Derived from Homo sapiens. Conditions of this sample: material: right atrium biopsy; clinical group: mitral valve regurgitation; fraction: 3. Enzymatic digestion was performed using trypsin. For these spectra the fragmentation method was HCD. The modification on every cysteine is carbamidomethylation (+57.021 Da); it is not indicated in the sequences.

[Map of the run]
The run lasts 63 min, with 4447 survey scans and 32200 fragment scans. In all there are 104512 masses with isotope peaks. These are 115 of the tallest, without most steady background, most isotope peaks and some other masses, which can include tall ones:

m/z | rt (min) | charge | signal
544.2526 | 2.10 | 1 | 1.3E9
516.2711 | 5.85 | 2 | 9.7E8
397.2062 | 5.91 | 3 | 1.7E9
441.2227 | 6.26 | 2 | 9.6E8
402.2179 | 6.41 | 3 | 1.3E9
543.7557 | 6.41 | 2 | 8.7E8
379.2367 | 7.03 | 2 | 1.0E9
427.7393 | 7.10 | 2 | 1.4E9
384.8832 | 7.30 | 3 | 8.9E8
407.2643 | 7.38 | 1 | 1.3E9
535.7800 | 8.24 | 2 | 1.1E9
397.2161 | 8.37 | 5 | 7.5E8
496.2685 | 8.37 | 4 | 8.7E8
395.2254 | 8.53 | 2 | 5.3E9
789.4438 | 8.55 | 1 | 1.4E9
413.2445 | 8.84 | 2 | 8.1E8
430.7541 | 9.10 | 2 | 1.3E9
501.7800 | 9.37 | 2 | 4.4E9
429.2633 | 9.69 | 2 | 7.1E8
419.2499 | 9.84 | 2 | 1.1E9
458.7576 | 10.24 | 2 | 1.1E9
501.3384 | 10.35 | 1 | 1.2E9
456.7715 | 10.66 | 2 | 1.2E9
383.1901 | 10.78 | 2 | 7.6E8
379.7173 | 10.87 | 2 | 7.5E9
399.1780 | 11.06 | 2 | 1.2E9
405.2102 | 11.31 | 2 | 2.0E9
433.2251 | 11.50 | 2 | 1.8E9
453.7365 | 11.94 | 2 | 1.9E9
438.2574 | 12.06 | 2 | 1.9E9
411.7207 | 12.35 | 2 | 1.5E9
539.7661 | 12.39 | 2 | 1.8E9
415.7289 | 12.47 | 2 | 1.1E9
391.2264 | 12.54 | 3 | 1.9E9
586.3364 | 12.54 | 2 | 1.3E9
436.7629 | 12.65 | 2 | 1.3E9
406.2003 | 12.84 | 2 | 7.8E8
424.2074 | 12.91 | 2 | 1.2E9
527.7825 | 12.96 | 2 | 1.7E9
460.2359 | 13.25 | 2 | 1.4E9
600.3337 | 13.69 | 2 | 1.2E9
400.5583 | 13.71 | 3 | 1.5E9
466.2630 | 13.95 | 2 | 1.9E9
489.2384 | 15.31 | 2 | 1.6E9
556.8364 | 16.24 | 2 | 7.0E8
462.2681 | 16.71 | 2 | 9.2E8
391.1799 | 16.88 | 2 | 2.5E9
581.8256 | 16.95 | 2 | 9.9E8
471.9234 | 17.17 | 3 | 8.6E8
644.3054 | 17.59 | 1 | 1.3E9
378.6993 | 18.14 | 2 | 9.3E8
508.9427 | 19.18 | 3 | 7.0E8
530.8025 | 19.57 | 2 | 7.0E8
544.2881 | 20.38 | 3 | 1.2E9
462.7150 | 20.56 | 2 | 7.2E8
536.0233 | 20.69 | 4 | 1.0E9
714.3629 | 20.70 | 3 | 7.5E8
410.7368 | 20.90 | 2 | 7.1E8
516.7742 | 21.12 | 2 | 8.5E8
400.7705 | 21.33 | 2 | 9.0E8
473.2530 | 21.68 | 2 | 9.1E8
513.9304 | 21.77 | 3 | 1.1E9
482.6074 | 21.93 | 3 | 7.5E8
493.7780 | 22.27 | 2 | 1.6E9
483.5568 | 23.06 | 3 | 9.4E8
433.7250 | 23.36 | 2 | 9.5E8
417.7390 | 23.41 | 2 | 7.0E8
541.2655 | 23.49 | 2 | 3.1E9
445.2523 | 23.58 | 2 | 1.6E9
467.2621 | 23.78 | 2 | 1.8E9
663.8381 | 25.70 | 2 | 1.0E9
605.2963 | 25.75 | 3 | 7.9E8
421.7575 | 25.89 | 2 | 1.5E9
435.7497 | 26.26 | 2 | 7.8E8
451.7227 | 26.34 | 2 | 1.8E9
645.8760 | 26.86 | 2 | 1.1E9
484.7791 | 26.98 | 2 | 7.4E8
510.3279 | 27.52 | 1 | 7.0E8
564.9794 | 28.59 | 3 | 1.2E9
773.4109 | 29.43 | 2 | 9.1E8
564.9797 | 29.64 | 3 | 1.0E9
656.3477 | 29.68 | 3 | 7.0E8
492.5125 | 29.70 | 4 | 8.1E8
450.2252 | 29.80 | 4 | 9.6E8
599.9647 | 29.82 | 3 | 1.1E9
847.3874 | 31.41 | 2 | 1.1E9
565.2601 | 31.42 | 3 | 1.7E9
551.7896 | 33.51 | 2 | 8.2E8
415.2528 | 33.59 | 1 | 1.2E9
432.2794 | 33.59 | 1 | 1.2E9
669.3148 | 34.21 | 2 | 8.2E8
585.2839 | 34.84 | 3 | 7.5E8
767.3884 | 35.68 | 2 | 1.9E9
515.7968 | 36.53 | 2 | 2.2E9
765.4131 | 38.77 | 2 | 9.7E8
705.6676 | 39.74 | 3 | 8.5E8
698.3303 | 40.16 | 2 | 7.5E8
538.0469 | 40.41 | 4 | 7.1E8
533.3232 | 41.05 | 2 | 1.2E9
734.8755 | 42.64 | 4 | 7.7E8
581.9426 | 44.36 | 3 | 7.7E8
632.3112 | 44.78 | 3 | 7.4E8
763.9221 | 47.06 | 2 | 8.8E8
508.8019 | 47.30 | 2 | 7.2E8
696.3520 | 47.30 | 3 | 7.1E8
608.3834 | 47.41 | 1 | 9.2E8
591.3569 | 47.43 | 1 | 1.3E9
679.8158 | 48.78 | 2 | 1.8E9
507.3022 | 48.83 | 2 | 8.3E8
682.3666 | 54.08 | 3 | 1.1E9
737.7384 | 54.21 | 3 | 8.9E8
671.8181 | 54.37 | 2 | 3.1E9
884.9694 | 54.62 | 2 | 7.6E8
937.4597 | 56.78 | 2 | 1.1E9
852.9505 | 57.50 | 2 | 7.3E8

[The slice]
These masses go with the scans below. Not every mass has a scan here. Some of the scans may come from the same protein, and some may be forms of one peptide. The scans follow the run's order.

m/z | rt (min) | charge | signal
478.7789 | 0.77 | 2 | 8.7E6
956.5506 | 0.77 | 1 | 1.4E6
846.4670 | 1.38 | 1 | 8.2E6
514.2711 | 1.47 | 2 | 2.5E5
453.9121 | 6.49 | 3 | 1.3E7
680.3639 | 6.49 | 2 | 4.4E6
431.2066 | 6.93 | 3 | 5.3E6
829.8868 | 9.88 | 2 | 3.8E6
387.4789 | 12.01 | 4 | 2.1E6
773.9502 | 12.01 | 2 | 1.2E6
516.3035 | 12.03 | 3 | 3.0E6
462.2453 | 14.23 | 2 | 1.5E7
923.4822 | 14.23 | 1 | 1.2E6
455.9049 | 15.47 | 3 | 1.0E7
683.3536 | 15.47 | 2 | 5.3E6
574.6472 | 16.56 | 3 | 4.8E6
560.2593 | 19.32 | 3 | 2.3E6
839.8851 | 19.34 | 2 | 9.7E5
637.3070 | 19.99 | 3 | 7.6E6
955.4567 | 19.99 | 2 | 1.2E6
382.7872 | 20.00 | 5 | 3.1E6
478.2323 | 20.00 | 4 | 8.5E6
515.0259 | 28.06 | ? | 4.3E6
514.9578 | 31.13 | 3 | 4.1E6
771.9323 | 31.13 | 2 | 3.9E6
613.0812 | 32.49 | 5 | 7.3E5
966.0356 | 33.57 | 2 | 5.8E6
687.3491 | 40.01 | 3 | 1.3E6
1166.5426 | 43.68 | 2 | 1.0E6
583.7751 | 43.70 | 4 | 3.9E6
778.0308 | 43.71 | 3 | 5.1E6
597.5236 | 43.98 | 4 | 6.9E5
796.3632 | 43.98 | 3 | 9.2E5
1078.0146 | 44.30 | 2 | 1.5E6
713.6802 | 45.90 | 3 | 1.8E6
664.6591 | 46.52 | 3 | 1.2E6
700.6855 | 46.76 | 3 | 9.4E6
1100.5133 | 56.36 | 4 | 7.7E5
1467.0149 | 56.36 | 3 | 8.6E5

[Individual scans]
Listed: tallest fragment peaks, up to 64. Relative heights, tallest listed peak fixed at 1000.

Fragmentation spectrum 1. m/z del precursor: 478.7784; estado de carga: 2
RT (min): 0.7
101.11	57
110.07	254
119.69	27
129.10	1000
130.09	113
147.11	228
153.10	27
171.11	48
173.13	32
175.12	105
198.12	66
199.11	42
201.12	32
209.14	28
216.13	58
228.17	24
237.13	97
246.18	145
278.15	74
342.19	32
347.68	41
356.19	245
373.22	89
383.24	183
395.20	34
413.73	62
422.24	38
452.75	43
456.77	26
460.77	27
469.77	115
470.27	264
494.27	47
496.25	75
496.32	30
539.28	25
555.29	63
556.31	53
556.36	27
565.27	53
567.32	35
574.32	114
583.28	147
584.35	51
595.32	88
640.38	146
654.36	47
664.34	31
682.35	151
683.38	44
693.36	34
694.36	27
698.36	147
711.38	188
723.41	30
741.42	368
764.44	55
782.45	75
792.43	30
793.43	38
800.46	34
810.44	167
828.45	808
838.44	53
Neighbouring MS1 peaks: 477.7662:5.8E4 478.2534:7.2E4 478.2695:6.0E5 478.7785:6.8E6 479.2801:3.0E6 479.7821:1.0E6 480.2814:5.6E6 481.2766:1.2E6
Putative peptide: KSTGSIHVK
Certainty: 99%
Annotation: 101.11 [a1]; 110.07 [imm. H]; 129.10 [y1-H2O]; 130.09 [y1-NH3]; 147.11 [y1]; 173.13 [int. SI-CO]; 198.12 [b2-H2O]; 199.11 [b2-NH3]; 201.12 [int. SI]; 209.14 [int. HV-CO]; 216.13 [b2]; 228.17 [y2-H2O]; 237.13 [int. HV]; 246.18 [y2]; 347.68 [b7-NH3^2]; 356.19 [b7^2]; 383.24 [y3]; 395.20 [int. GSIH]; 469.77 [prec-H2O^2]; 470.27 [prec-NH3^2]; 496.32 [y4]; 556.31 [b6-H2O]; 574.32 [b6]; 640.38 [y6]; 693.36 [b7-H2O]; 694.36 [b7-NH3]; 711.38 [b7]; 723.41 [y7-H2O]; 741.42 [y7]; 782.45 [a8]; 792.43 [b8-H2O]; 810.44 [b8]; 828.45 [y8]

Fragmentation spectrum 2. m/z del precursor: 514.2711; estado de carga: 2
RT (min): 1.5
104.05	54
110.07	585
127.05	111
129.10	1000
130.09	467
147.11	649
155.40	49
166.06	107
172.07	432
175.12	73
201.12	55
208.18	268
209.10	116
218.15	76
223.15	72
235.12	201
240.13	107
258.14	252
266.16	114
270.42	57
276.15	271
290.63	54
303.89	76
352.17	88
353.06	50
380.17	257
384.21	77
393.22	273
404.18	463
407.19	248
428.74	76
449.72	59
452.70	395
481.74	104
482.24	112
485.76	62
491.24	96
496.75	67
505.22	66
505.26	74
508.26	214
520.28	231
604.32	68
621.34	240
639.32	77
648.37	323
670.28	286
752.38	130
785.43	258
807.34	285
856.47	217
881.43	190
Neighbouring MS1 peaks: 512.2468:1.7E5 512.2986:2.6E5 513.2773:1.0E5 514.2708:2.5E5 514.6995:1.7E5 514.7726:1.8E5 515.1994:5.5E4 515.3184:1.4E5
Putative peptide: GNAHKIMEK
Certainty: 99%
Annotation: 104.05 [imm. M]; 110.07 [imm. H]; 129.10 [y1-H2O]; 130.09 [y1-NH3]; 147.11 [y1]; 172.07 [b2]; 209.10 [int. AH]; 258.14 [y2-H2O]; 266.16 [int. HK]; 276.15 [y2]; 352.17 [a4]; 380.17 [b4]; 384.21 [y6-H2O^2]; 393.22 [y6^2]; 407.19 [y3]; 428.74 [y7^2]; 485.76 [y8^2]; 491.24 [b5-NH3]; 505.26 [prec-H2O^2]; 508.26 [b5]; 520.28 [y4]; 604.32 [b6-NH3]; 621.34 [b6]; 648.37 [y5]; 752.38 [b7]; 785.43 [y6]; 856.47 [y7]; 881.43 [b8]

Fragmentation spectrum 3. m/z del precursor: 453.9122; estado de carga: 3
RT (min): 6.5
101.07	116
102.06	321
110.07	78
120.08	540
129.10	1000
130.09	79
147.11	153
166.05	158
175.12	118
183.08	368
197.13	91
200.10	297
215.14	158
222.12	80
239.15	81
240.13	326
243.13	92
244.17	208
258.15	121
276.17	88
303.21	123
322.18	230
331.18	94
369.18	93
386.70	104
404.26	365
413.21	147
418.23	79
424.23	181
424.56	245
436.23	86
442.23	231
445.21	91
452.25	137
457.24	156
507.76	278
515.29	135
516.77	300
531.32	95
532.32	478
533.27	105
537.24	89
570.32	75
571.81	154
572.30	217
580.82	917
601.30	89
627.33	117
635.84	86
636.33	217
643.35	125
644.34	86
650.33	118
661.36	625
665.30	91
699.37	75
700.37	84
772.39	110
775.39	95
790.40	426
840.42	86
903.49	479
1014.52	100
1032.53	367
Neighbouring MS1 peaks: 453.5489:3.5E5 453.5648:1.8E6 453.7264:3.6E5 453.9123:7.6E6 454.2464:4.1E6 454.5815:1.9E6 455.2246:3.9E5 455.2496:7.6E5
Putative peptide: AQKELEEQTRK
Certainty: 99%
Annotation: 101.07 [imm. Q]; 102.06 [imm. E]; 129.10 [y1-H2O]; 130.09 [y1-NH3]; 147.11 [y1]; 183.08 [b2-NH3]; 200.10 [b2]; 215.14 [int. EL-CO]; 243.13 [int. EL]; 258.15 [y4-NH3^2]; 303.21 [y2]; 322.18 [y5-H2O^2]; 331.18 [y5^2]; 386.70 [y6-H2O^2]; 404.26 [y3]; 452.25 [y7^2]; 457.24 [b4]; 507.76 [y8-H2O^2]; 515.29 [y4-NH3]; 516.77 [y8^2]; 532.32 [y4]; 570.32 [b5]; 571.81 [y9-H2O^2]; 572.30 [y9-NH3^2]; 580.82 [y9^2]; 635.84 [y10-H2O^2]; 636.33 [y10-NH3^2]; 643.35 [y5-H2O]; 661.36 [y5]; 699.37 [b6]; 772.39 [y6-H2O]; 790.40 [y6]; 903.49 [y7]; 1014.52 [y8-H2O]; 1032.53 [y8]

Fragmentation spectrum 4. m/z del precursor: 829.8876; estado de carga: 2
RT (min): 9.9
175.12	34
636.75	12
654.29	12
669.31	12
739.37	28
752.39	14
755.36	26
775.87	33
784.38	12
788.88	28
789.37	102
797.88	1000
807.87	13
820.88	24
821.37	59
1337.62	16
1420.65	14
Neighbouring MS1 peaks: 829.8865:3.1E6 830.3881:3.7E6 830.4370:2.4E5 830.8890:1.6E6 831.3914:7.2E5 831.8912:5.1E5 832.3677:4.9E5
Putative peptide: RTPM[Oxidation]CAHCNQVIR
Certainty: 60%
Annotation: 175.12 [y1]; 636.75 [b10^2]; 669.31 [b6-CH4SO]; 797.88 [prec-CH4SO^2]; 820.88 [prec-H2O^2]; 821.37 [prec-NH3^2]; 1337.62 [y11-CH4SO]; 1420.65 [b12-CH4SO]

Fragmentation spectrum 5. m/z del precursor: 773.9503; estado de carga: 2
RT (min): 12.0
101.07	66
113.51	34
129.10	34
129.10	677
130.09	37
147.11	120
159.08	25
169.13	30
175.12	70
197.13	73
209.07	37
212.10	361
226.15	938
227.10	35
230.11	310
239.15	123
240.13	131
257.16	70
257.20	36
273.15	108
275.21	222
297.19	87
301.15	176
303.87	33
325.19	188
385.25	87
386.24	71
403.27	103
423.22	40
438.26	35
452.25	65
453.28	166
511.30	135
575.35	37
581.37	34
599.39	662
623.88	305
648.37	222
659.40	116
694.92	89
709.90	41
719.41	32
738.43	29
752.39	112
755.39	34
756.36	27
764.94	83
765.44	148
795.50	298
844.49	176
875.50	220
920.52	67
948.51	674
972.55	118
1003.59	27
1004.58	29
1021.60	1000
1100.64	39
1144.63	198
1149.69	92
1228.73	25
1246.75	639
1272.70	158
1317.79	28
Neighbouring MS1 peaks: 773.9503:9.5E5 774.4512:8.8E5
Putative peptide: ASAAPKPEPVPVQKK
Certainty: 99%
Annotation: 101.07 [imm. Q]; 129.10 [y1-H2O]; 130.09 [y1-NH3]; 147.11 [y1]; 159.08 [b2]; 169.13 [int. PV-CO]; 197.13 [int. PV]; 212.10 [b3-H2O]; 226.15 [int. PK]; 227.10 [int. PE]; 230.11 [b3]; 240.13 [int. AAP]; 257.16 [int. QK]; 257.20 [y2-H2O]; 273.15 [a4]; 275.21 [y2]; 297.19 [int. APK]; 301.15 [b4]; 325.19 [int. PVQ]; 385.25 [y3-H2O]; 386.24 [y3-NH3]; 403.27 [y3]; 423.22 [int. PEPV]; 452.25 [int. PKPE]; 453.28 [int. PVQK]; 511.30 [y9^2]; 575.35 [y10^2]; 599.39 [y5]; 623.88 [y11^2]; 648.37 [int. PKPEPV]; 659.40 [y12^2]; 694.92 [y13^2]; 738.43 [y14^2]; 752.39 [b8]; 764.94 [prec-H2O^2]; 765.44 [prec-NH3^2]; 795.50 [y7]; 920.52 [a10]; 948.51 [b10]; 1003.59 [y9-H2O]; 1004.58 [y9-NH3]; 1021.60 [y9]; 1144.63 [b12]; 1149.69 [y10]; 1228.73 [y11-H2O]; 1246.75 [y11]; 1272.70 [b13]; 1317.79 [y12]

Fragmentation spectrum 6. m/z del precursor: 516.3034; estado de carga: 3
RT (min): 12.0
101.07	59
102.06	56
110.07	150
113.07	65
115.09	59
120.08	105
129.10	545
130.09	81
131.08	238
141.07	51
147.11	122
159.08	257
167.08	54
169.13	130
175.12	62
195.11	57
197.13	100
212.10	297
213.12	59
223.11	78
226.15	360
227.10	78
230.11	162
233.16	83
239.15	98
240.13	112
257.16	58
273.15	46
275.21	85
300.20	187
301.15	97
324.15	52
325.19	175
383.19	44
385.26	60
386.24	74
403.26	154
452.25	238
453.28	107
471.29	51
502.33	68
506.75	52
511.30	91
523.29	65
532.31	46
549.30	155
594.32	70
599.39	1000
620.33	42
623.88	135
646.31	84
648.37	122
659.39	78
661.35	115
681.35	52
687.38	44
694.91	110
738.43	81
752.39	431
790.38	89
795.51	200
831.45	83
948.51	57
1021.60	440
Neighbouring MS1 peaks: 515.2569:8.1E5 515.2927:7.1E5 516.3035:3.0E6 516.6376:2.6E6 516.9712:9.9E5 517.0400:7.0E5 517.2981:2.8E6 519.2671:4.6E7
The same neutral mass as scan 5, at another charge and at about the same time. Shared peaks include scan 5's y5, y7, y9, y9^2, y11^2, y12^2, y13^2 and y14^2.
Putative peptide: ASAAPKPEPVPVQKK
Certainty: 99%
Annotation: 101.07 [imm. Q]; 102.06 [imm. E]; 129.10 [y1-H2O]; 130.09 [y1-NH3]; 131.08 [a2]; 141.07 [b2-H2O]; 147.11 [y1]; 159.08 [b2]; 169.13 [int. PV-CO]; 197.13 [int. PV]; 212.10 [b3-H2O]; 226.15 [int. PK]; 227.10 [int. PE]; 230.11 [b3]; 240.13 [int. AAP]; 257.16 [int. QK]; 273.15 [a4]; 275.21 [y2]; 300.20 [y5^2]; 301.15 [b4]; 324.15 [int. PEP]; 325.19 [int. PVQ]; 385.26 [y3-H2O]; 386.24 [y3-NH3]; 403.26 [y3]; 452.25 [int. PKPE]; 453.28 [int. PVQK]; 502.33 [y4]; 511.30 [y9^2]; 523.29 [b11^2]; 549.30 [int. PKPEP]; 599.39 [y5]; 623.88 [y11^2]; 648.37 [int. PKPEPV]; 659.39 [y12^2]; 694.91 [y13^2]; 738.43 [y14^2]; 752.39 [b8]; 795.51 [y7]; 948.51 [b10]; 1021.60 [y9]

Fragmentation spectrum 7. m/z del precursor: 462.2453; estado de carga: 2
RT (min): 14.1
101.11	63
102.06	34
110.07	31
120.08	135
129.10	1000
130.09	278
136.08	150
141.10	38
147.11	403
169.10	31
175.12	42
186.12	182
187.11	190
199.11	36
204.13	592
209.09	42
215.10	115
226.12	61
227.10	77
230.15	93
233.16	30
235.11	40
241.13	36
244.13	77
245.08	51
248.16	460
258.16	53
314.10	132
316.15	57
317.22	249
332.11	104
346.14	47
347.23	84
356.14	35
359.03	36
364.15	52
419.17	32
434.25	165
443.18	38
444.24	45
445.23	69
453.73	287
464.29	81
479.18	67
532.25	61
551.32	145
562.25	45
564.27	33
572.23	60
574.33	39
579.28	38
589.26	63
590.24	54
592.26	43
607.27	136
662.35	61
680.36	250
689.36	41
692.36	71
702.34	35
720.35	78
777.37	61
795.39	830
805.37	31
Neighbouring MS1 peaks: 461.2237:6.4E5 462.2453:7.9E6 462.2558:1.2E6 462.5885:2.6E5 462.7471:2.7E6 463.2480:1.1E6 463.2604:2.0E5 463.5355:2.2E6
Putative peptide: KDESFLGK
Certainty: 99%
Annotation: 101.11 [a1]; 102.06 [imm. E]; 120.08 [imm. F]; 129.10 [y1-H2O]; 130.09 [y1-NH3]; 147.11 [y1]; 186.12 [y2-H2O]; 187.11 [y2-NH3]; 204.13 [y2]; 226.12 [b2-H2O]; 227.10 [b2-NH3]; 235.11 [int. SF]; 244.13 [b2]; 245.08 [int. DE]; 314.10 [int. DES-H2O]; 317.22 [y3]; 332.11 [int. DES]; 346.14 [int. ESF-H2O]; 356.14 [b3-NH3]; 364.15 [int. ESF]; 443.18 [b4-NH3]; 453.73 [prec-NH3^2]; 464.29 [y4]; 479.18 [int. DESF]; 551.32 [y5]; 579.28 [a5]; 589.26 [b5-H2O]; 590.24 [b5-NH3]; 607.27 [b5]; 662.35 [y6-H2O]; 680.36 [y6]; 692.36 [a6]; 702.34 [b6-H2O]; 720.35 [b6]; 777.37 [b7]; 795.39 [y7]

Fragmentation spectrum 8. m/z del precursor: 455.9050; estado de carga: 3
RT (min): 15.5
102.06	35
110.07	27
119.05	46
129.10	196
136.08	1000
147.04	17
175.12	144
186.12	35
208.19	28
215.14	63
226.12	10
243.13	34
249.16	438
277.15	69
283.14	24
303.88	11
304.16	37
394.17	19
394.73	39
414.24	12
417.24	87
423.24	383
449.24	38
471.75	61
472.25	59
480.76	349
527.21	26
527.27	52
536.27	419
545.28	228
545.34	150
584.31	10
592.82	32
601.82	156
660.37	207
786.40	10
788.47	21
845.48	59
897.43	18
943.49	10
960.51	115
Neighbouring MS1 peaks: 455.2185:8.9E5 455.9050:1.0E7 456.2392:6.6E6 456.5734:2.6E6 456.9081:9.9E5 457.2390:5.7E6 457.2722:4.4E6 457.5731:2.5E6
Putative peptide: YLEN[Deamidated]GKDKLER
Certainty: 99%
Annotation: 102.06 [imm. E]; 136.08 [imm. Y]; 175.12 [y1]; 186.12 [int. GK]; 215.14 [int. LE-CO]; 243.13 [int. LE]; 249.16 [a2]; 277.15 [b2]; 304.16 [y2]; 394.73 [y6^2]; 414.24 [y7-H2O^2]; 417.24 [y3]; 423.24 [y7^2]; 471.75 [y8-H2O^2]; 472.25 [y8-NH3^2]; 480.76 [y8^2]; 536.27 [y9-H2O^2]; 545.28 [y9^2]; 545.34 [y4]; 592.82 [y10-H2O^2]; 601.82 [y10^2]; 660.37 [y5]; 788.47 [y6]; 845.48 [y7]; 943.49 [y8-NH3]; 960.51 [y8]

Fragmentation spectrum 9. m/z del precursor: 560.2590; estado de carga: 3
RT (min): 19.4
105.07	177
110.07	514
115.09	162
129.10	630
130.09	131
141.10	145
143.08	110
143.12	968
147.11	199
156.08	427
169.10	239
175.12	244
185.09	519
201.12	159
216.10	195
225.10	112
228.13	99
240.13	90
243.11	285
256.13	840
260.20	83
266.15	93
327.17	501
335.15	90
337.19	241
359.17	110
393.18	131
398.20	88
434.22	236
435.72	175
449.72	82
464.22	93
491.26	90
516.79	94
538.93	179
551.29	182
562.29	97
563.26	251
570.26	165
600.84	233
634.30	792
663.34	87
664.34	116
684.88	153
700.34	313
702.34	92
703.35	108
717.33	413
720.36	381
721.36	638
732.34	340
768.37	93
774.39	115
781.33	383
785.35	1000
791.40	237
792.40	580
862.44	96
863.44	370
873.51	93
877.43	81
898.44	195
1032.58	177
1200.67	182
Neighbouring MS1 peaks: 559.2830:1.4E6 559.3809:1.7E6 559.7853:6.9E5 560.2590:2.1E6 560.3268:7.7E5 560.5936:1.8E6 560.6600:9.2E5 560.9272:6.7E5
Putative peptide: SQSRPNDIM[Oxidation]AEVCR
Certainty: 99%
Annotation: 175.12 [y1]; 216.10 [b2]; 335.15 [y2]; 393.18 [b7^2]; 434.22 [y3]; 449.72 [b8^2]; 538.93 [prec-CH4SO^3]; 563.26 [y4]; 634.30 [y5]; 700.34 [y12-CH4SO^2]; 717.33 [y6-CH4SO]; 732.34 [y12^2]; 781.33 [y6]; 785.35 [b7]; 898.44 [b8]

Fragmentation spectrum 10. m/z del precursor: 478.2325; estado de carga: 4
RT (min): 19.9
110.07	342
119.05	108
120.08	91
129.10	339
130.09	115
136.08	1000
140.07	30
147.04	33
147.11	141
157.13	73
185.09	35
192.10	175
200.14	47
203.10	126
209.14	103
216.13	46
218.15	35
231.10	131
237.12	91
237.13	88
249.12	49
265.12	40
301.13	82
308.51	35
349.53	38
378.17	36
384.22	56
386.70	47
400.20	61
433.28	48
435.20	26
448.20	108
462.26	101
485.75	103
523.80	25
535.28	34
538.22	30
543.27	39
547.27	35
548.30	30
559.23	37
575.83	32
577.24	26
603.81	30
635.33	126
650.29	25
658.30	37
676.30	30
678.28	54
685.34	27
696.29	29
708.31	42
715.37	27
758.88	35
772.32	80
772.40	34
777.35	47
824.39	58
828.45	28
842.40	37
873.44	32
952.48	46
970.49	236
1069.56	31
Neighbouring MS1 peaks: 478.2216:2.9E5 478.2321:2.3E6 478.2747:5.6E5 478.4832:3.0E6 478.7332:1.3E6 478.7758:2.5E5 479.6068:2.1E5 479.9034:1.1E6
Putative peptide: YTEFYHVPTHSDASKK
Certainty: 99%
Annotation: 110.07 [imm. H]; 120.08 [imm. F]; 129.10 [y1-H2O]; 130.09 [y1-NH3]; 136.08 [imm. Y]; 147.11 [y1]; 203.10 [int. TE-CO]; 209.14 [int. HV-CO]; 216.13 [int. SK]; 231.10 [int. TE]; 237.12 [a2]; 237.13 [int. HV]; 265.12 [b2]; 301.13 [int. YH]; 378.17 [int. TEF]; 386.70 [y7^2]; 400.20 [int. YHV]; 433.28 [y4]; 448.20 [int. FYH]; 485.75 [y9^2]; 535.28 [y10^2]; 538.22 [int. PTHSD]; 547.27 [int. FYHV]; 548.30 [y5]; 577.24 [int. EFYH]; 603.81 [y11^2]; 635.33 [y6]; 685.34 [y12^2]; 758.88 [y13^2]; 772.40 [y7]; 873.44 [y8]; 952.48 [y9-H2O]; 970.49 [y9]; 1069.56 [y10]

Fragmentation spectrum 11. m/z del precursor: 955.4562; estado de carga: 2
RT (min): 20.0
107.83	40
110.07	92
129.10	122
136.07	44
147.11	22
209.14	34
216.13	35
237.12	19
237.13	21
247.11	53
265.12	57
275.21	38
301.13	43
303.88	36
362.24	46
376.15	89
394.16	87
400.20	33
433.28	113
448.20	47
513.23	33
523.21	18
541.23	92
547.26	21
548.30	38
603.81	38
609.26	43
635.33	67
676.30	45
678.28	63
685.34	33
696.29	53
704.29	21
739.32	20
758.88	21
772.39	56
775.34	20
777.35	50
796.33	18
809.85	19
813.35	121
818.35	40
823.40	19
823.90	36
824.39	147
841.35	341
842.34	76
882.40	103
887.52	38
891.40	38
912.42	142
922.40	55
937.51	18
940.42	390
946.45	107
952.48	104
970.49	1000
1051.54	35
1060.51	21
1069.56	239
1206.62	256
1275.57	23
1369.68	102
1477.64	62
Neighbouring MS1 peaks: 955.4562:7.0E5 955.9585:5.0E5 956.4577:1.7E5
The same neutral mass as scan 10, at another charge and at about the same time. Recurring here: scan 10's y5, y6, y7, y9, y10, y11^2, y12^2 and y13^2.
Putative peptide: YTEFYHVPTHSDASKK
Certainty: 99%
Annotation: 110.07 [imm. H]; 129.10 [y1-H2O]; 136.07 [imm. Y]; 147.11 [y1]; 209.14 [int. HV-CO]; 216.13 [int. SK]; 237.12 [a2]; 237.13 [int. HV]; 247.11 [b2-H2O]; 265.12 [b2]; 275.21 [y2]; 301.13 [int. YH]; 362.24 [y3]; 376.15 [b3-H2O]; 394.16 [b3]; 400.20 [int. YHV]; 433.28 [y4]; 448.20 [int. FYH]; 513.23 [a4]; 523.21 [b4-H2O]; 541.23 [b4]; 547.26 [int. FYHV]; 548.30 [y5]; 603.81 [y11^2]; 609.26 [int. PTHSDA]; 635.33 [y6]; 676.30 [a5]; 685.34 [y12^2]; 704.29 [b5]; 739.32 [b12^2]; 758.88 [y13^2]; 772.39 [y7]; 813.35 [a6]; 818.35 [b14^2]; 823.40 [y14^2]; 823.90 [y14^2 M+1]; 841.35 [b6]; 882.40 [b15^2]; 912.42 [a7]; 922.40 [b7-H2O]; 940.42 [b7]; 946.45 [prec-H2O^2]; 952.48 [y9-H2O]; 970.49 [y9]; 1051.54 [y10-H2O]; 1069.56 [y10]; 1206.62 [y11]; 1275.57 [b10]; 1369.68 [y12]; 1477.64 [b12]

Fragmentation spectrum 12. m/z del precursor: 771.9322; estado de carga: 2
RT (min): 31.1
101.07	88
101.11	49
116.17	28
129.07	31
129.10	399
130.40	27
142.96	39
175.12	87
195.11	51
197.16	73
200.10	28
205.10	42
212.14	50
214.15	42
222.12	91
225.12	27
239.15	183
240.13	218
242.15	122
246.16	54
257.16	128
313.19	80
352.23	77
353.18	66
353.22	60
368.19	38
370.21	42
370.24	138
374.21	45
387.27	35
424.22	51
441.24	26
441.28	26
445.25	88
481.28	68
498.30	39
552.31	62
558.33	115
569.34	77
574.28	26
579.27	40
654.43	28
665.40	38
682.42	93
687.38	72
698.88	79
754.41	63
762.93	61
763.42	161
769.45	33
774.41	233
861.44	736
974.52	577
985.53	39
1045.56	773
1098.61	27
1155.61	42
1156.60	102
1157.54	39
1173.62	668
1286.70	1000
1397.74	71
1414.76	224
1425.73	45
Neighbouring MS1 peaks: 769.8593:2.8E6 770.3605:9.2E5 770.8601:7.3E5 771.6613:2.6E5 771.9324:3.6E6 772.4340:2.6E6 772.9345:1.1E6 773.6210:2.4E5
Putative peptide: KQLQALSSELAQAR
Certainty: 99%
Annotation: 101.07 [imm. Q]; 101.11 [a1]; 175.12 [y1]; 200.10 [int. QA]; 214.15 [int. QL-CO]; 239.15 [b2-H2O]; 240.13 [b2-NH3]; 242.15 [int. QL]; 246.16 [y2]; 257.16 [b2]; 313.19 [int. LQA]; 352.23 [b3-H2O]; 353.22 [b3-NH3]; 370.21 [int. QLQ]; 370.24 [b3]; 374.21 [y3]; 441.24 [int. QLQA]; 445.25 [y4]; 481.28 [b4-NH3]; 498.30 [b4]; 552.31 [b5-NH3]; 558.33 [y5]; 569.34 [b5]; 654.43 [a6]; 665.40 [b6-NH3]; 682.42 [b6]; 687.38 [y6]; 698.88 [y13-H2O^2]; 762.93 [prec-H2O^2]; 763.42 [prec-NH3^2]; 769.45 [b7]; 774.41 [y7]; 861.44 [y8]; 974.52 [y9]; 985.53 [b9]; 1045.56 [y10]; 1098.61 [b10]; 1155.61 [y11-H2O]; 1156.60 [y11-NH3]; 1173.62 [y11]; 1286.70 [y12]; 1397.74 [y13-NH3]; 1414.76 [y13]

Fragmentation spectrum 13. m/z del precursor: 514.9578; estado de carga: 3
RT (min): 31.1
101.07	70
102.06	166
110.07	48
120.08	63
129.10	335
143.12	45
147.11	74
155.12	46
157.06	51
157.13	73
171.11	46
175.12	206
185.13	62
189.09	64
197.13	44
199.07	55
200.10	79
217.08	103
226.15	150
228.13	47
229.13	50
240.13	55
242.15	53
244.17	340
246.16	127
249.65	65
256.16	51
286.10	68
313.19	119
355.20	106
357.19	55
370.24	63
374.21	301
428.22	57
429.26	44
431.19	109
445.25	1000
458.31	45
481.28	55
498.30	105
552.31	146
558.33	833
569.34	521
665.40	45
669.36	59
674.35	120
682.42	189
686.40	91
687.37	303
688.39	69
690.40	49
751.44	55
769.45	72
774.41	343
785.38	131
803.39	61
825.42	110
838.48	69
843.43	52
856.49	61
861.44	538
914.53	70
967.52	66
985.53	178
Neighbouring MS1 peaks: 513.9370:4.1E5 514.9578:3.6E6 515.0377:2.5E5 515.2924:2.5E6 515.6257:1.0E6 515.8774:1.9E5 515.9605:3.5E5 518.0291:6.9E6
Same neutral mass as scan 12, in a different charge state and at about the same time. The peaks in common include scan 12's y1, y2, y3, y4, y5, y6, y7 and y8.
Putative peptide: KQLQALSSELAQAR
Certainty: 99%
Annotation: 101.07 [imm. Q]; 102.06 [imm. E]; 120.08 [b2-H2O^2]; 157.13 [int. AL-CO]; 175.12 [y1]; 185.13 [int. AL]; 189.09 [int. SE-CO]; 199.07 [int. SE-H2O]; 200.10 [int. QA]; 217.08 [int. SE]; 229.13 [y2-NH3]; 240.13 [b2-NH3]; 242.15 [int. QL]; 246.16 [y2]; 249.65 [b4^2]; 313.19 [int. LQA]; 357.19 [y3-NH3]; 370.24 [b3]; 374.21 [y3]; 428.22 [y4-NH3]; 445.25 [y4]; 481.28 [b4-NH3]; 498.30 [b4]; 552.31 [b5-NH3]; 558.33 [y5]; 569.34 [b5]; 665.40 [b6-NH3]; 669.36 [y6-H2O]; 682.42 [b6]; 687.37 [y6]; 751.44 [b7-H2O]; 769.45 [b7]; 774.41 [y7]; 838.48 [b8-H2O]; 843.43 [y8-H2O]; 856.49 [b8]; 861.44 [y8]; 967.52 [b9-H2O]; 985.53 [b9]

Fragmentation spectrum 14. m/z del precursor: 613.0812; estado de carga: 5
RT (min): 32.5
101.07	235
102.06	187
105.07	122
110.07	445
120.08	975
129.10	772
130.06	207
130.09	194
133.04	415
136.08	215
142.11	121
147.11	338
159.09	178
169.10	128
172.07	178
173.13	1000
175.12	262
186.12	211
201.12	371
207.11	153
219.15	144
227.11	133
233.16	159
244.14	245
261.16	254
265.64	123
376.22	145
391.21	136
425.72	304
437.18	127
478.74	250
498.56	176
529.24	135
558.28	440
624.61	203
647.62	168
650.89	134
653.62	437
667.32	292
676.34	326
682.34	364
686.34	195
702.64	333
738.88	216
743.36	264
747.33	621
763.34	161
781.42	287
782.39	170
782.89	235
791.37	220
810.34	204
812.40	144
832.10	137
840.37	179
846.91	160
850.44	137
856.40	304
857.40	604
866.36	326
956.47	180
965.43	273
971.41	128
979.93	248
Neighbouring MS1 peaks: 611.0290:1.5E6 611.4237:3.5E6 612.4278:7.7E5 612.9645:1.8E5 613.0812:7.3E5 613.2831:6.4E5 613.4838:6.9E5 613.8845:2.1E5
Putative peptide: SRWQQGNVFSCSVM[Oxidation]HEALHN[Deamidated]HYTQK
Certainty: 85%
Annotation: 101.07 [imm. Q]; 102.06 [imm. E]; 110.07 [imm. H]; 120.08 [imm. F]; 129.10 [y1-H2O]; 130.09 [y1-NH3]; 133.04 [imm. C(cam)]; 136.08 [imm. Y]; 147.11 [y1]; 159.09 [imm. W]; 172.07 [int. GN]; 227.11 [b2-NH3]; 244.14 [b2]; 376.22 [y3]; 478.74 [b8^2]; 558.28 [b4]; 624.61 [y15^3]; 653.62 [y16^3]; 676.34 [y5]; 686.34 [b5]; 702.64 [y17^3]; 743.36 [b6]; 763.34 [y12^2]; 791.37 [y6]; 840.37 [b7-NH3]; 856.40 [y14^2]; 857.40 [b7]; 956.47 [b8]; 971.41 [y16-NH3^2]; 979.93 [y16^2]

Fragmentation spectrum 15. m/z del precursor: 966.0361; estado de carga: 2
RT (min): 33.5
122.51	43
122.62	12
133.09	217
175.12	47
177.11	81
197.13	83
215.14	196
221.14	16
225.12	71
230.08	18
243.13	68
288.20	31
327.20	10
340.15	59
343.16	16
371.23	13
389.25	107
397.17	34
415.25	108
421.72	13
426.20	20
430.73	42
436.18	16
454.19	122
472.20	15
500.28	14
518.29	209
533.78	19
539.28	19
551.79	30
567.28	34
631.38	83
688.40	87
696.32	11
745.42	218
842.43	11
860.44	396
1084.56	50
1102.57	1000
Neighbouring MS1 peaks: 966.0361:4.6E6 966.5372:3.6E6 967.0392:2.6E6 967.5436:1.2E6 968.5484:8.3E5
Putative peptide: no confident match

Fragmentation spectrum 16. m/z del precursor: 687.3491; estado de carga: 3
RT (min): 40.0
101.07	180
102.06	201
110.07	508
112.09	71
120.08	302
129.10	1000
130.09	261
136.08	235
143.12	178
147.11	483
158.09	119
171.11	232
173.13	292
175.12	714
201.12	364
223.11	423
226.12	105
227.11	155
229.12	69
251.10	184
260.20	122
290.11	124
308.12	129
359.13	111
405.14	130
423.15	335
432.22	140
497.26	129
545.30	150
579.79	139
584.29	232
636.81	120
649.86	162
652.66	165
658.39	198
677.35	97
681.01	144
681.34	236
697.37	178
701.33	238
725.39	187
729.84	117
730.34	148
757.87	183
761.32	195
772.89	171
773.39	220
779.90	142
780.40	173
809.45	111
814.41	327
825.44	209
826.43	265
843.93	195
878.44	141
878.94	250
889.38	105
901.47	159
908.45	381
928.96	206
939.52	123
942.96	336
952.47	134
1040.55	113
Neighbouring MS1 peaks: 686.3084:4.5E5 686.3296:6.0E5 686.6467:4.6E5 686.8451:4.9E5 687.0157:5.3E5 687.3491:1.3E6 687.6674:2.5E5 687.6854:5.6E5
Putative peptide: SREQMEQLRNELLQER at M+1
Certainty: 99%
Annotation: 101.07 [imm. Q]; 102.06 [imm. E]; 112.09 [imm. R-NH3]; 158.09 [y1-NH3]; 175.12 [y1]; 227.11 [b2-NH3]; 432.22 [y3]; 545.30 [y4]; 579.79 [b9^2]; 636.81 [b10^2]; 649.86 [y10^2]; 658.39 [y5]; 681.01 [prec-H2O^3]; 681.34 [prec-NH3^3]; 701.33 [b11^2]; 757.87 [b12^2]; 761.32 [b6]; 779.90 [y12^2]; 780.40 [y12^2 M+1]; 814.41 [b13^2]; 843.93 [y13^2]; 878.44 [b14^2]; 878.94 [b14^2 M+1]; 889.38 [b7]; 901.47 [y7]; 908.45 [y14^2]; 942.96 [b15^2]; 1040.55 [y8-NH3]

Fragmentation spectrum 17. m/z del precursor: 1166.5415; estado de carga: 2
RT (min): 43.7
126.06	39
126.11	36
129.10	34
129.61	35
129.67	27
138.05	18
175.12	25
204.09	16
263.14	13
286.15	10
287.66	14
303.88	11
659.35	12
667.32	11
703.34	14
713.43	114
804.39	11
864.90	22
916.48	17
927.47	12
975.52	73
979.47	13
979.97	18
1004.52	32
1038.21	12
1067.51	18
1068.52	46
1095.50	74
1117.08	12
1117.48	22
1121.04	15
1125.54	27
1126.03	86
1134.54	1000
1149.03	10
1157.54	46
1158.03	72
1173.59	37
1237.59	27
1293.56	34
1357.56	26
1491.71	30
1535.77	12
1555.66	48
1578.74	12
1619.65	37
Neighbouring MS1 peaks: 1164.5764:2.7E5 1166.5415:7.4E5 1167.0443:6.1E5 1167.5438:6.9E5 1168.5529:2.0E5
Putative peptide: REHINLGCDM[Oxidation]DFDIAGPSIR
Certainty: 90%
Annotation: 175.12 [y1]; 286.15 [b2]; 713.43 [y7]; 975.52 [y9]; 1095.50 [b9]; 1134.54 [prec-CH4SO^2]; 1157.54 [prec-H2O^2]; 1158.03 [prec-NH3^2]; 1173.59 [y11-CH4SO]; 1237.59 [y11]; 1293.56 [b11-CH4SO]; 1357.56 [b11]; 1555.66 [b13-CH4SO]; 1619.65 [b13]

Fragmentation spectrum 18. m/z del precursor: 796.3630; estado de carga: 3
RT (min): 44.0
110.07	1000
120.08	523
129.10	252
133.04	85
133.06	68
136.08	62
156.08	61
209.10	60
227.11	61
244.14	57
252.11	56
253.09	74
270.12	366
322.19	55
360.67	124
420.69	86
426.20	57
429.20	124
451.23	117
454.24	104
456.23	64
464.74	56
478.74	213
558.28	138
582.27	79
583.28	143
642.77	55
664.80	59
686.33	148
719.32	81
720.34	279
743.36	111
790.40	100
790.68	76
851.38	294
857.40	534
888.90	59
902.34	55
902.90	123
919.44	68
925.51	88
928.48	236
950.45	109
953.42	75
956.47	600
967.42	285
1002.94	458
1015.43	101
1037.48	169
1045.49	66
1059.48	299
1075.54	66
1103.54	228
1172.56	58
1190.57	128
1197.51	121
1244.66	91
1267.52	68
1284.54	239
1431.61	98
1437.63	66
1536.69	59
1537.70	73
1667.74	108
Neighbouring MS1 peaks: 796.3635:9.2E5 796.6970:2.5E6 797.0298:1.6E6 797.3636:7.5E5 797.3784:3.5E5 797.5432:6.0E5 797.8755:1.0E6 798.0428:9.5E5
Compared with scan 14, this peptide measures about 674.30 Da lighter. Shared peaks include that scan's b2, b4, b5, b6, b7, b8 and b8^2. Shifted by that mass, divided by the ion's charge: that scan's y12^2 to 426.20 (y7^2 here), y16^2 to 642.77 (y11^2 here).
Putative peptide: SRWQQGNVFSCSVMHEALHN
Certainty: 99%
Annotation: 110.07 [imm. H]; 120.08 [imm. F]; 133.04 [imm. C(cam)]; 133.06 [y1]; 227.11 [b2-NH3]; 244.14 [b2]; 252.11 [y2-H2O]; 253.09 [y2-NH3]; 270.12 [y2]; 322.19 [int. ALH]; 360.67 [y6^2]; 420.69 [b7-NH3^2]; 426.20 [y7^2]; 429.20 [b7^2]; 451.23 [int. HEAL]; 454.24 [y4]; 478.74 [b8^2]; 558.28 [b4]; 583.28 [y5]; 642.77 [y11^2]; 686.33 [b5]; 719.32 [b12^2]; 720.34 [y6]; 743.36 [b6]; 790.68 [prec-NH3^3]; 851.38 [y7]; 857.40 [b7]; 902.90 [b15^2]; 928.48 [a8]; 950.45 [y8]; 956.47 [b8]; 967.42 [b16^2]; 1002.94 [b17^2]; 1037.48 [y9]; 1059.48 [b18^2]; 1075.54 [a9]; 1103.54 [b9]; 1172.56 [b10-H2O]; 1190.57 [b10]; 1197.51 [y10]; 1267.52 [y11-NH3]; 1284.54 [y11]; 1431.61 [y12]; 1437.63 [b12]; 1536.69 [b13]; 1537.70 [b13 M+1]; 1667.74 [b14]

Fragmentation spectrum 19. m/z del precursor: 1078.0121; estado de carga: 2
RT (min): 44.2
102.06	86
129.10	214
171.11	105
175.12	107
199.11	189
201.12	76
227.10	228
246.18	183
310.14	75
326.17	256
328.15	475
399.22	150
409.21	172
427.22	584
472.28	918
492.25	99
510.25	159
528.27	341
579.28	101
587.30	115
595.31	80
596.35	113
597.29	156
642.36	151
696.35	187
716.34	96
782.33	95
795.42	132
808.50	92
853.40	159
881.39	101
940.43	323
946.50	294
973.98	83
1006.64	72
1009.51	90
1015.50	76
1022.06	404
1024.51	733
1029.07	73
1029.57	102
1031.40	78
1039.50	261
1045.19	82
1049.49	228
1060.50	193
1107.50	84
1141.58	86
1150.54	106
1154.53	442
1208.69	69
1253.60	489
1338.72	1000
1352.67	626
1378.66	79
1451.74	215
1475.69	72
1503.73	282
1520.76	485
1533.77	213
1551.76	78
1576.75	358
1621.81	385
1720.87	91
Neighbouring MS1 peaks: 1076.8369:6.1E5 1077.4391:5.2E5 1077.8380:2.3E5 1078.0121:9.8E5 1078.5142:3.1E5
Putative peptide: no peptide assigned

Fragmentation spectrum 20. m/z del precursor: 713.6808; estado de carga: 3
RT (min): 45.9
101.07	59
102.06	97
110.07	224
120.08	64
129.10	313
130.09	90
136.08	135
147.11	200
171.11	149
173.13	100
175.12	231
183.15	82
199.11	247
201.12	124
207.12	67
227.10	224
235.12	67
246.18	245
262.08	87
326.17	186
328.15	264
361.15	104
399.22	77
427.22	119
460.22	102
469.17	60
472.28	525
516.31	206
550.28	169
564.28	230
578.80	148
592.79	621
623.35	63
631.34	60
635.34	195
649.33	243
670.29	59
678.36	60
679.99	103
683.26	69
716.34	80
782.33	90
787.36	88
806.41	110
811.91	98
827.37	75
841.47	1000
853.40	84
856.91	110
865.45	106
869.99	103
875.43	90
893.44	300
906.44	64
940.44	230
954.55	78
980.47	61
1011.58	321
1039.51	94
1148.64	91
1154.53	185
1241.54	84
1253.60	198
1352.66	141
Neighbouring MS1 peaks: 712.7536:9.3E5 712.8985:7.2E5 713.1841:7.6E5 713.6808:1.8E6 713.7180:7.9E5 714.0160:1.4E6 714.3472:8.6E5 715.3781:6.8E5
Putative peptide: TPEVTCVVVDVSHEDPEVK
Certainty: 99%
Annotation: 102.06 [imm. E]; 110.07 [imm. H]; 129.10 [y1-H2O]; 130.09 [y1-NH3]; 147.11 [y1]; 171.11 [a2]; 199.11 [b2]; 246.18 [y2]; 326.17 [int. PEV]; 328.15 [b3]; 361.15 [int. VTC]; 399.22 [a4]; 427.22 [b4]; 460.22 [int. VTCV]; 469.17 [int. SHED]; 472.28 [y4]; 670.29 [b6-H2O]; 679.99 [y18^3]; 716.34 [y6]; 787.36 [b7]; 853.40 [y7]; 856.91 [y15^2]; 906.44 [y16^2]; 940.44 [y8]; 1039.51 [y9]; 1154.53 [y10]; 1253.60 [y11]; 1352.66 [y12]
Looks chimeric with: IRGTSYQSPHGIPIDLLDR [z=3] - 175.12 [y1]; 516.31 [y4]; 631.34 [y5]; 678.36 [b6]; 806.41 [b7]; 841.47 [y7]; 893.44 [b8]; 954.55 [y8]; 1011.58 [y9]; 1148.64 [y10]

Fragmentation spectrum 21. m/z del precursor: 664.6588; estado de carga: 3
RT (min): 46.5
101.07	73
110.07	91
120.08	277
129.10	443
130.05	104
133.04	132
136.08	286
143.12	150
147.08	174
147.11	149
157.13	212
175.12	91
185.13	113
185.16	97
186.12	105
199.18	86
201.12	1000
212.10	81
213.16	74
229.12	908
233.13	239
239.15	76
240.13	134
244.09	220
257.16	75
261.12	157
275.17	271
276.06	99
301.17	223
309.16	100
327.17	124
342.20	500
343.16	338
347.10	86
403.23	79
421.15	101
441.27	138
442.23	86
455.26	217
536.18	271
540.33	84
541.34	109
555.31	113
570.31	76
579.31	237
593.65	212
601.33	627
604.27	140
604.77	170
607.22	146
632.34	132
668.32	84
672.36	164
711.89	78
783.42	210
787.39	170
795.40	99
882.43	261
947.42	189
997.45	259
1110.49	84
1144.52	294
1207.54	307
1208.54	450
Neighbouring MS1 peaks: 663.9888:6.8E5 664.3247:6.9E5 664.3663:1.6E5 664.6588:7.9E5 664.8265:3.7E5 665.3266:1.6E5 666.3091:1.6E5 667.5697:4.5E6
Putative peptide: DLLVENVPYCDAPTQKQ at M+2
Certainty: 99%
Annotation: 101.07 [imm. Q]; 130.05 [y1-NH3]; 133.04 [imm. C(cam)]; 136.08 [imm. Y]; 147.08 [y1]; 185.16 [int. LV-CO]; 201.12 [a2]; 213.16 [int. LV]; 229.12 [b2]; 233.13 [int. PY-CO]; 244.09 [int. EN]; 257.16 [y2-H2O]; 261.12 [int. PY]; 275.17 [y2]; 276.06 [int. CD]; 301.17 [y5^2]; 309.16 [int. PTQ-H2O]; 327.17 [int. PTQ]; 342.20 [b3]; 343.16 [int. VEN]; 347.10 [int. CDA]; 403.23 [y3]; 421.15 [int. PYC]; 441.27 [b4]; 442.23 [int. VENV]; 455.26 [int. PTQK]; 536.18 [int. PYCD]; 570.31 [b5]; 601.33 [y5]; 604.27 [y10^2]; 604.77 [y10^2 M+1]; 607.22 [int. PYCDA]; 672.36 [y6]; 783.42 [b7]; 787.39 [y7]; 947.42 [y8]; 1110.49 [y9]; 1207.54 [y10]; 1208.54 [y10 M+1]

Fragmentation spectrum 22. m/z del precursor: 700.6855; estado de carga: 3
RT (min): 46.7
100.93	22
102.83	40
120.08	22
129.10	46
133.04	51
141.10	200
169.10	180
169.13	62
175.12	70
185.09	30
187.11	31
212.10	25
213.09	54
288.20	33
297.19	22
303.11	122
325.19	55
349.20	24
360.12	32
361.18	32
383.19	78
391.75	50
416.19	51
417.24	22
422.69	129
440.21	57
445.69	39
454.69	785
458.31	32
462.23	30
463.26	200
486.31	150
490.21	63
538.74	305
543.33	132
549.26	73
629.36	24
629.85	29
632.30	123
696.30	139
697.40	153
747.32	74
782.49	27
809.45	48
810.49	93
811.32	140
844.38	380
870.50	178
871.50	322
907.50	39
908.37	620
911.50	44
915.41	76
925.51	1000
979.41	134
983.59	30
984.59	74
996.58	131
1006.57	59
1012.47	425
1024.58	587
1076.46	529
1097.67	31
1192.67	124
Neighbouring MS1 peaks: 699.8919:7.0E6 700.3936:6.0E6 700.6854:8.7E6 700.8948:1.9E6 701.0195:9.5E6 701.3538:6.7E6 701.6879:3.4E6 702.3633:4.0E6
Putative peptide: no confident match
Some peaks fit a peptide that may have been co-isolated: AACLLPKLDELR [z=2] - 175.12 [y1]; 288.20 [y2]; 303.11 [b3]; 416.19 [b4]; 417.24 [y3]; 870.50 [y7]; 983.59 [y8]

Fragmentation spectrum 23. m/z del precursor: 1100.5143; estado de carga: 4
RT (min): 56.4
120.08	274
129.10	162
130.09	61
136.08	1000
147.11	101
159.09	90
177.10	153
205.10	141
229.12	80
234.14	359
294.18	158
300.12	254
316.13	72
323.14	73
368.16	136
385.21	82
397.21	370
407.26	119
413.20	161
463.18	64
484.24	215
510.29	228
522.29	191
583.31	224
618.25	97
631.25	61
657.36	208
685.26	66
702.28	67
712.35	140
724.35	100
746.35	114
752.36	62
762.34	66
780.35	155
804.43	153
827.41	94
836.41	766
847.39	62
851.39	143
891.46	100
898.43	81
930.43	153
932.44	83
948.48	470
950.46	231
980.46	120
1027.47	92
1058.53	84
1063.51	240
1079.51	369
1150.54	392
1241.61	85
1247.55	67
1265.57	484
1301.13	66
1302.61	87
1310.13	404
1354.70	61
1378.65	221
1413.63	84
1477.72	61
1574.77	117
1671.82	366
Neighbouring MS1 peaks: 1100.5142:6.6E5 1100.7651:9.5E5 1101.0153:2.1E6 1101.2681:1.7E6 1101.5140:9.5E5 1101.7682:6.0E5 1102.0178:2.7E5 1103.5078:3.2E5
Putative peptide: GFYPSDIAVEWESNGQPENNYKTTPPVLDSDGSFFLYSK
Certainty: 99%
Annotation: 120.08 [imm. F]; 129.10 [y1-H2O]; 130.09 [y1-NH3]; 136.08 [imm. Y]; 147.11 [y1]; 159.09 [imm. W]; 177.10 [a2]; 205.10 [b2]; 229.12 [int. DI]; 234.14 [y2]; 294.18 [int. PPV]; 300.12 [int. PSD]; 316.13 [int. EW]; 368.16 [b3]; 397.21 [y3]; 407.26 [int. PPVL]; 413.20 [int. PSDI]; 463.18 [int. YPSD]; 484.24 [int. PSDIA]; 510.29 [y4]; 522.29 [int. PPVLD]; 583.31 [int. PSDIAV]; 618.25 [int. PENNY]; 657.36 [y5]; 746.35 [int. PENNYK]; 752.36 [a7]; 762.34 [b7-H2O]; 780.35 [b7]; 804.43 [y6]; 827.41 [y15-H2O^2]; 836.41 [y15^2]; 851.39 [b8]; 891.46 [y7]; 932.44 [b9-H2O]; 948.48 [y8]; 950.46 [b9]; 1063.51 [y9]; 1150.54 [y10]; 1301.13 [y23-H2O^2]; 1310.13 [y23^2]; 1378.65 [y12]; 1477.72 [y13]; 1574.77 [y14]; 1671.82 [y15]

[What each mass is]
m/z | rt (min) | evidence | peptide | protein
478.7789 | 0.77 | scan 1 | KSTGSIHVK | PDLIM5
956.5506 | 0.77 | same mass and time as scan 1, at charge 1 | KSTGSIHVK | PDLIM5
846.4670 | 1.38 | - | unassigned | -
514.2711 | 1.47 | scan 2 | GNAHKIMEK | OXCT1
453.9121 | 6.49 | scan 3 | AQKELEEQTRK | RDX
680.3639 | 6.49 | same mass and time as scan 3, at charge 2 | AQKELEEQTRK | RDX
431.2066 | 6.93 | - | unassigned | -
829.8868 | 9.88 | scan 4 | RTPM[Oxidation]CAHCNQVIR (uncertain) | PDLIM5 (or a close relative), if the peptide is right
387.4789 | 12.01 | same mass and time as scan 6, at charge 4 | ASAAPKPEPVPVQKK | a variant or close relative of PDLIM5
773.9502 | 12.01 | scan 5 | ASAAPKPEPVPVQKK | a variant or close relative of PDLIM5
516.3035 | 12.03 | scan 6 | ASAAPKPEPVPVQKK | a variant or close relative of PDLIM5
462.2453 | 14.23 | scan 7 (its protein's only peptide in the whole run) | KDESFLGK | PARVB (rests on one peptide)
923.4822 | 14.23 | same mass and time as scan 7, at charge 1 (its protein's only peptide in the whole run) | KDESFLGK | PARVB (rests on one peptide)
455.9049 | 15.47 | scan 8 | YLEN[Deamidated]GKDKLER | HLA-B
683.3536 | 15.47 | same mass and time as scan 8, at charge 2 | YLEN[Deamidated]GKDKLER | HLA-B
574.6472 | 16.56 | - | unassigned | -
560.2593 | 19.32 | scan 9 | SQSRPNDIM[Oxidation]AEVCR | PRKAA1
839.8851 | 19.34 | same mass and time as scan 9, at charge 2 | SQSRPNDIM[Oxidation]AEVCR | PRKAA1
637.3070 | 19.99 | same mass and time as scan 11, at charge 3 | YTEFYHVPTHSDASKK | PDLIM5 (or a close relative)
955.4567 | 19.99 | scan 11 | YTEFYHVPTHSDASKK | PDLIM5 (or a close relative)
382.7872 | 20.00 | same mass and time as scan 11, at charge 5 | YTEFYHVPTHSDASKK | PDLIM5 (or a close relative)
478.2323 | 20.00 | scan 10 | YTEFYHVPTHSDASKK | PDLIM5 (or a close relative)
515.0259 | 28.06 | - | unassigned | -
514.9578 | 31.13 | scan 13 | KQLQALSSELAQAR | RDX
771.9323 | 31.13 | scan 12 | KQLQALSSELAQAR | RDX
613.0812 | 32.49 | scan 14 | SRWQQGNVFSCSVM[Oxidation]HEALHN[Deamidated]HYTQK | Immunoglobulin gamma-1 heavy chain (P0DOX5) (or a close relative)
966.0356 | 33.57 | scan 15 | unassigned | -
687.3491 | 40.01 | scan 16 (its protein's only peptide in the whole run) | SREQMEQLRNELLQER at M+1 | CGNL1 (rests on one peptide)
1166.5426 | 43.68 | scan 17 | REHINLGCDM[Oxidation]DFDIAGPSIR | VDAC1
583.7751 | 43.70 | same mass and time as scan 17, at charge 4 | REHINLGCDM[Oxidation]DFDIAGPSIR | VDAC1
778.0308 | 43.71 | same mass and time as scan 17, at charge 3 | REHINLGCDM[Oxidation]DFDIAGPSIR | VDAC1
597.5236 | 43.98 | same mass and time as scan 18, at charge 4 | SRWQQGNVFSCSVMHEALHN | Immunoglobulin gamma-1 heavy chain (P0DOX5) (or a close relative)
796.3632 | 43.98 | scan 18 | SRWQQGNVFSCSVMHEALHN | Immunoglobulin gamma-1 heavy chain (P0DOX5) (or a close relative)
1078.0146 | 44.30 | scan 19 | unassigned | -
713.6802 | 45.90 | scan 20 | TPEVTCVVVDVSHEDPEVK | Immunoglobulin gamma-1 heavy chain (P0DOX5) (or a close relative)
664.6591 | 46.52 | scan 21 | DLLVENVPYCDAPTQKQ at M+2 | LYRM7
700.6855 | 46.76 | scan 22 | unassigned | -
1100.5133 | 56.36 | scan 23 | GFYPSDIAVEWESNGQPENNYKTTPPVLDSDGSFFLYSK | Immunoglobulin gamma-1 heavy chain (P0DOX5) (or a close relative)
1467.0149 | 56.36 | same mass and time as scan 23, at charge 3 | GFYPSDIAVEWESNGQPENNYKTTPPVLDSDGSFFLYSK | Immunoglobulin gamma-1 heavy chain (P0DOX5) (or a close relative)

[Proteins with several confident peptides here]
- Scans 1, 5, 6, 10 and 11: 3 peptides of Isoform 6 of PDZ and LIM domain protein 5 (PDLIM5, Q96HC4-6) or of its close relatives. Scan 4 may belong here too.
- Scans 3, 12 and 13: 2 peptides of Radixin (RDX, P35241). These scans cover residues 361-371 and 526-539 of its 583 residues.
- Scans 14, 18, 20 and 23: 4 peptides of Immunoglobulin gamma-1 heavy chain (P0DOX5). These scans cover residues 258-276, 373-411 and 417-441 of its 449 residues. Each could also come from a close relative.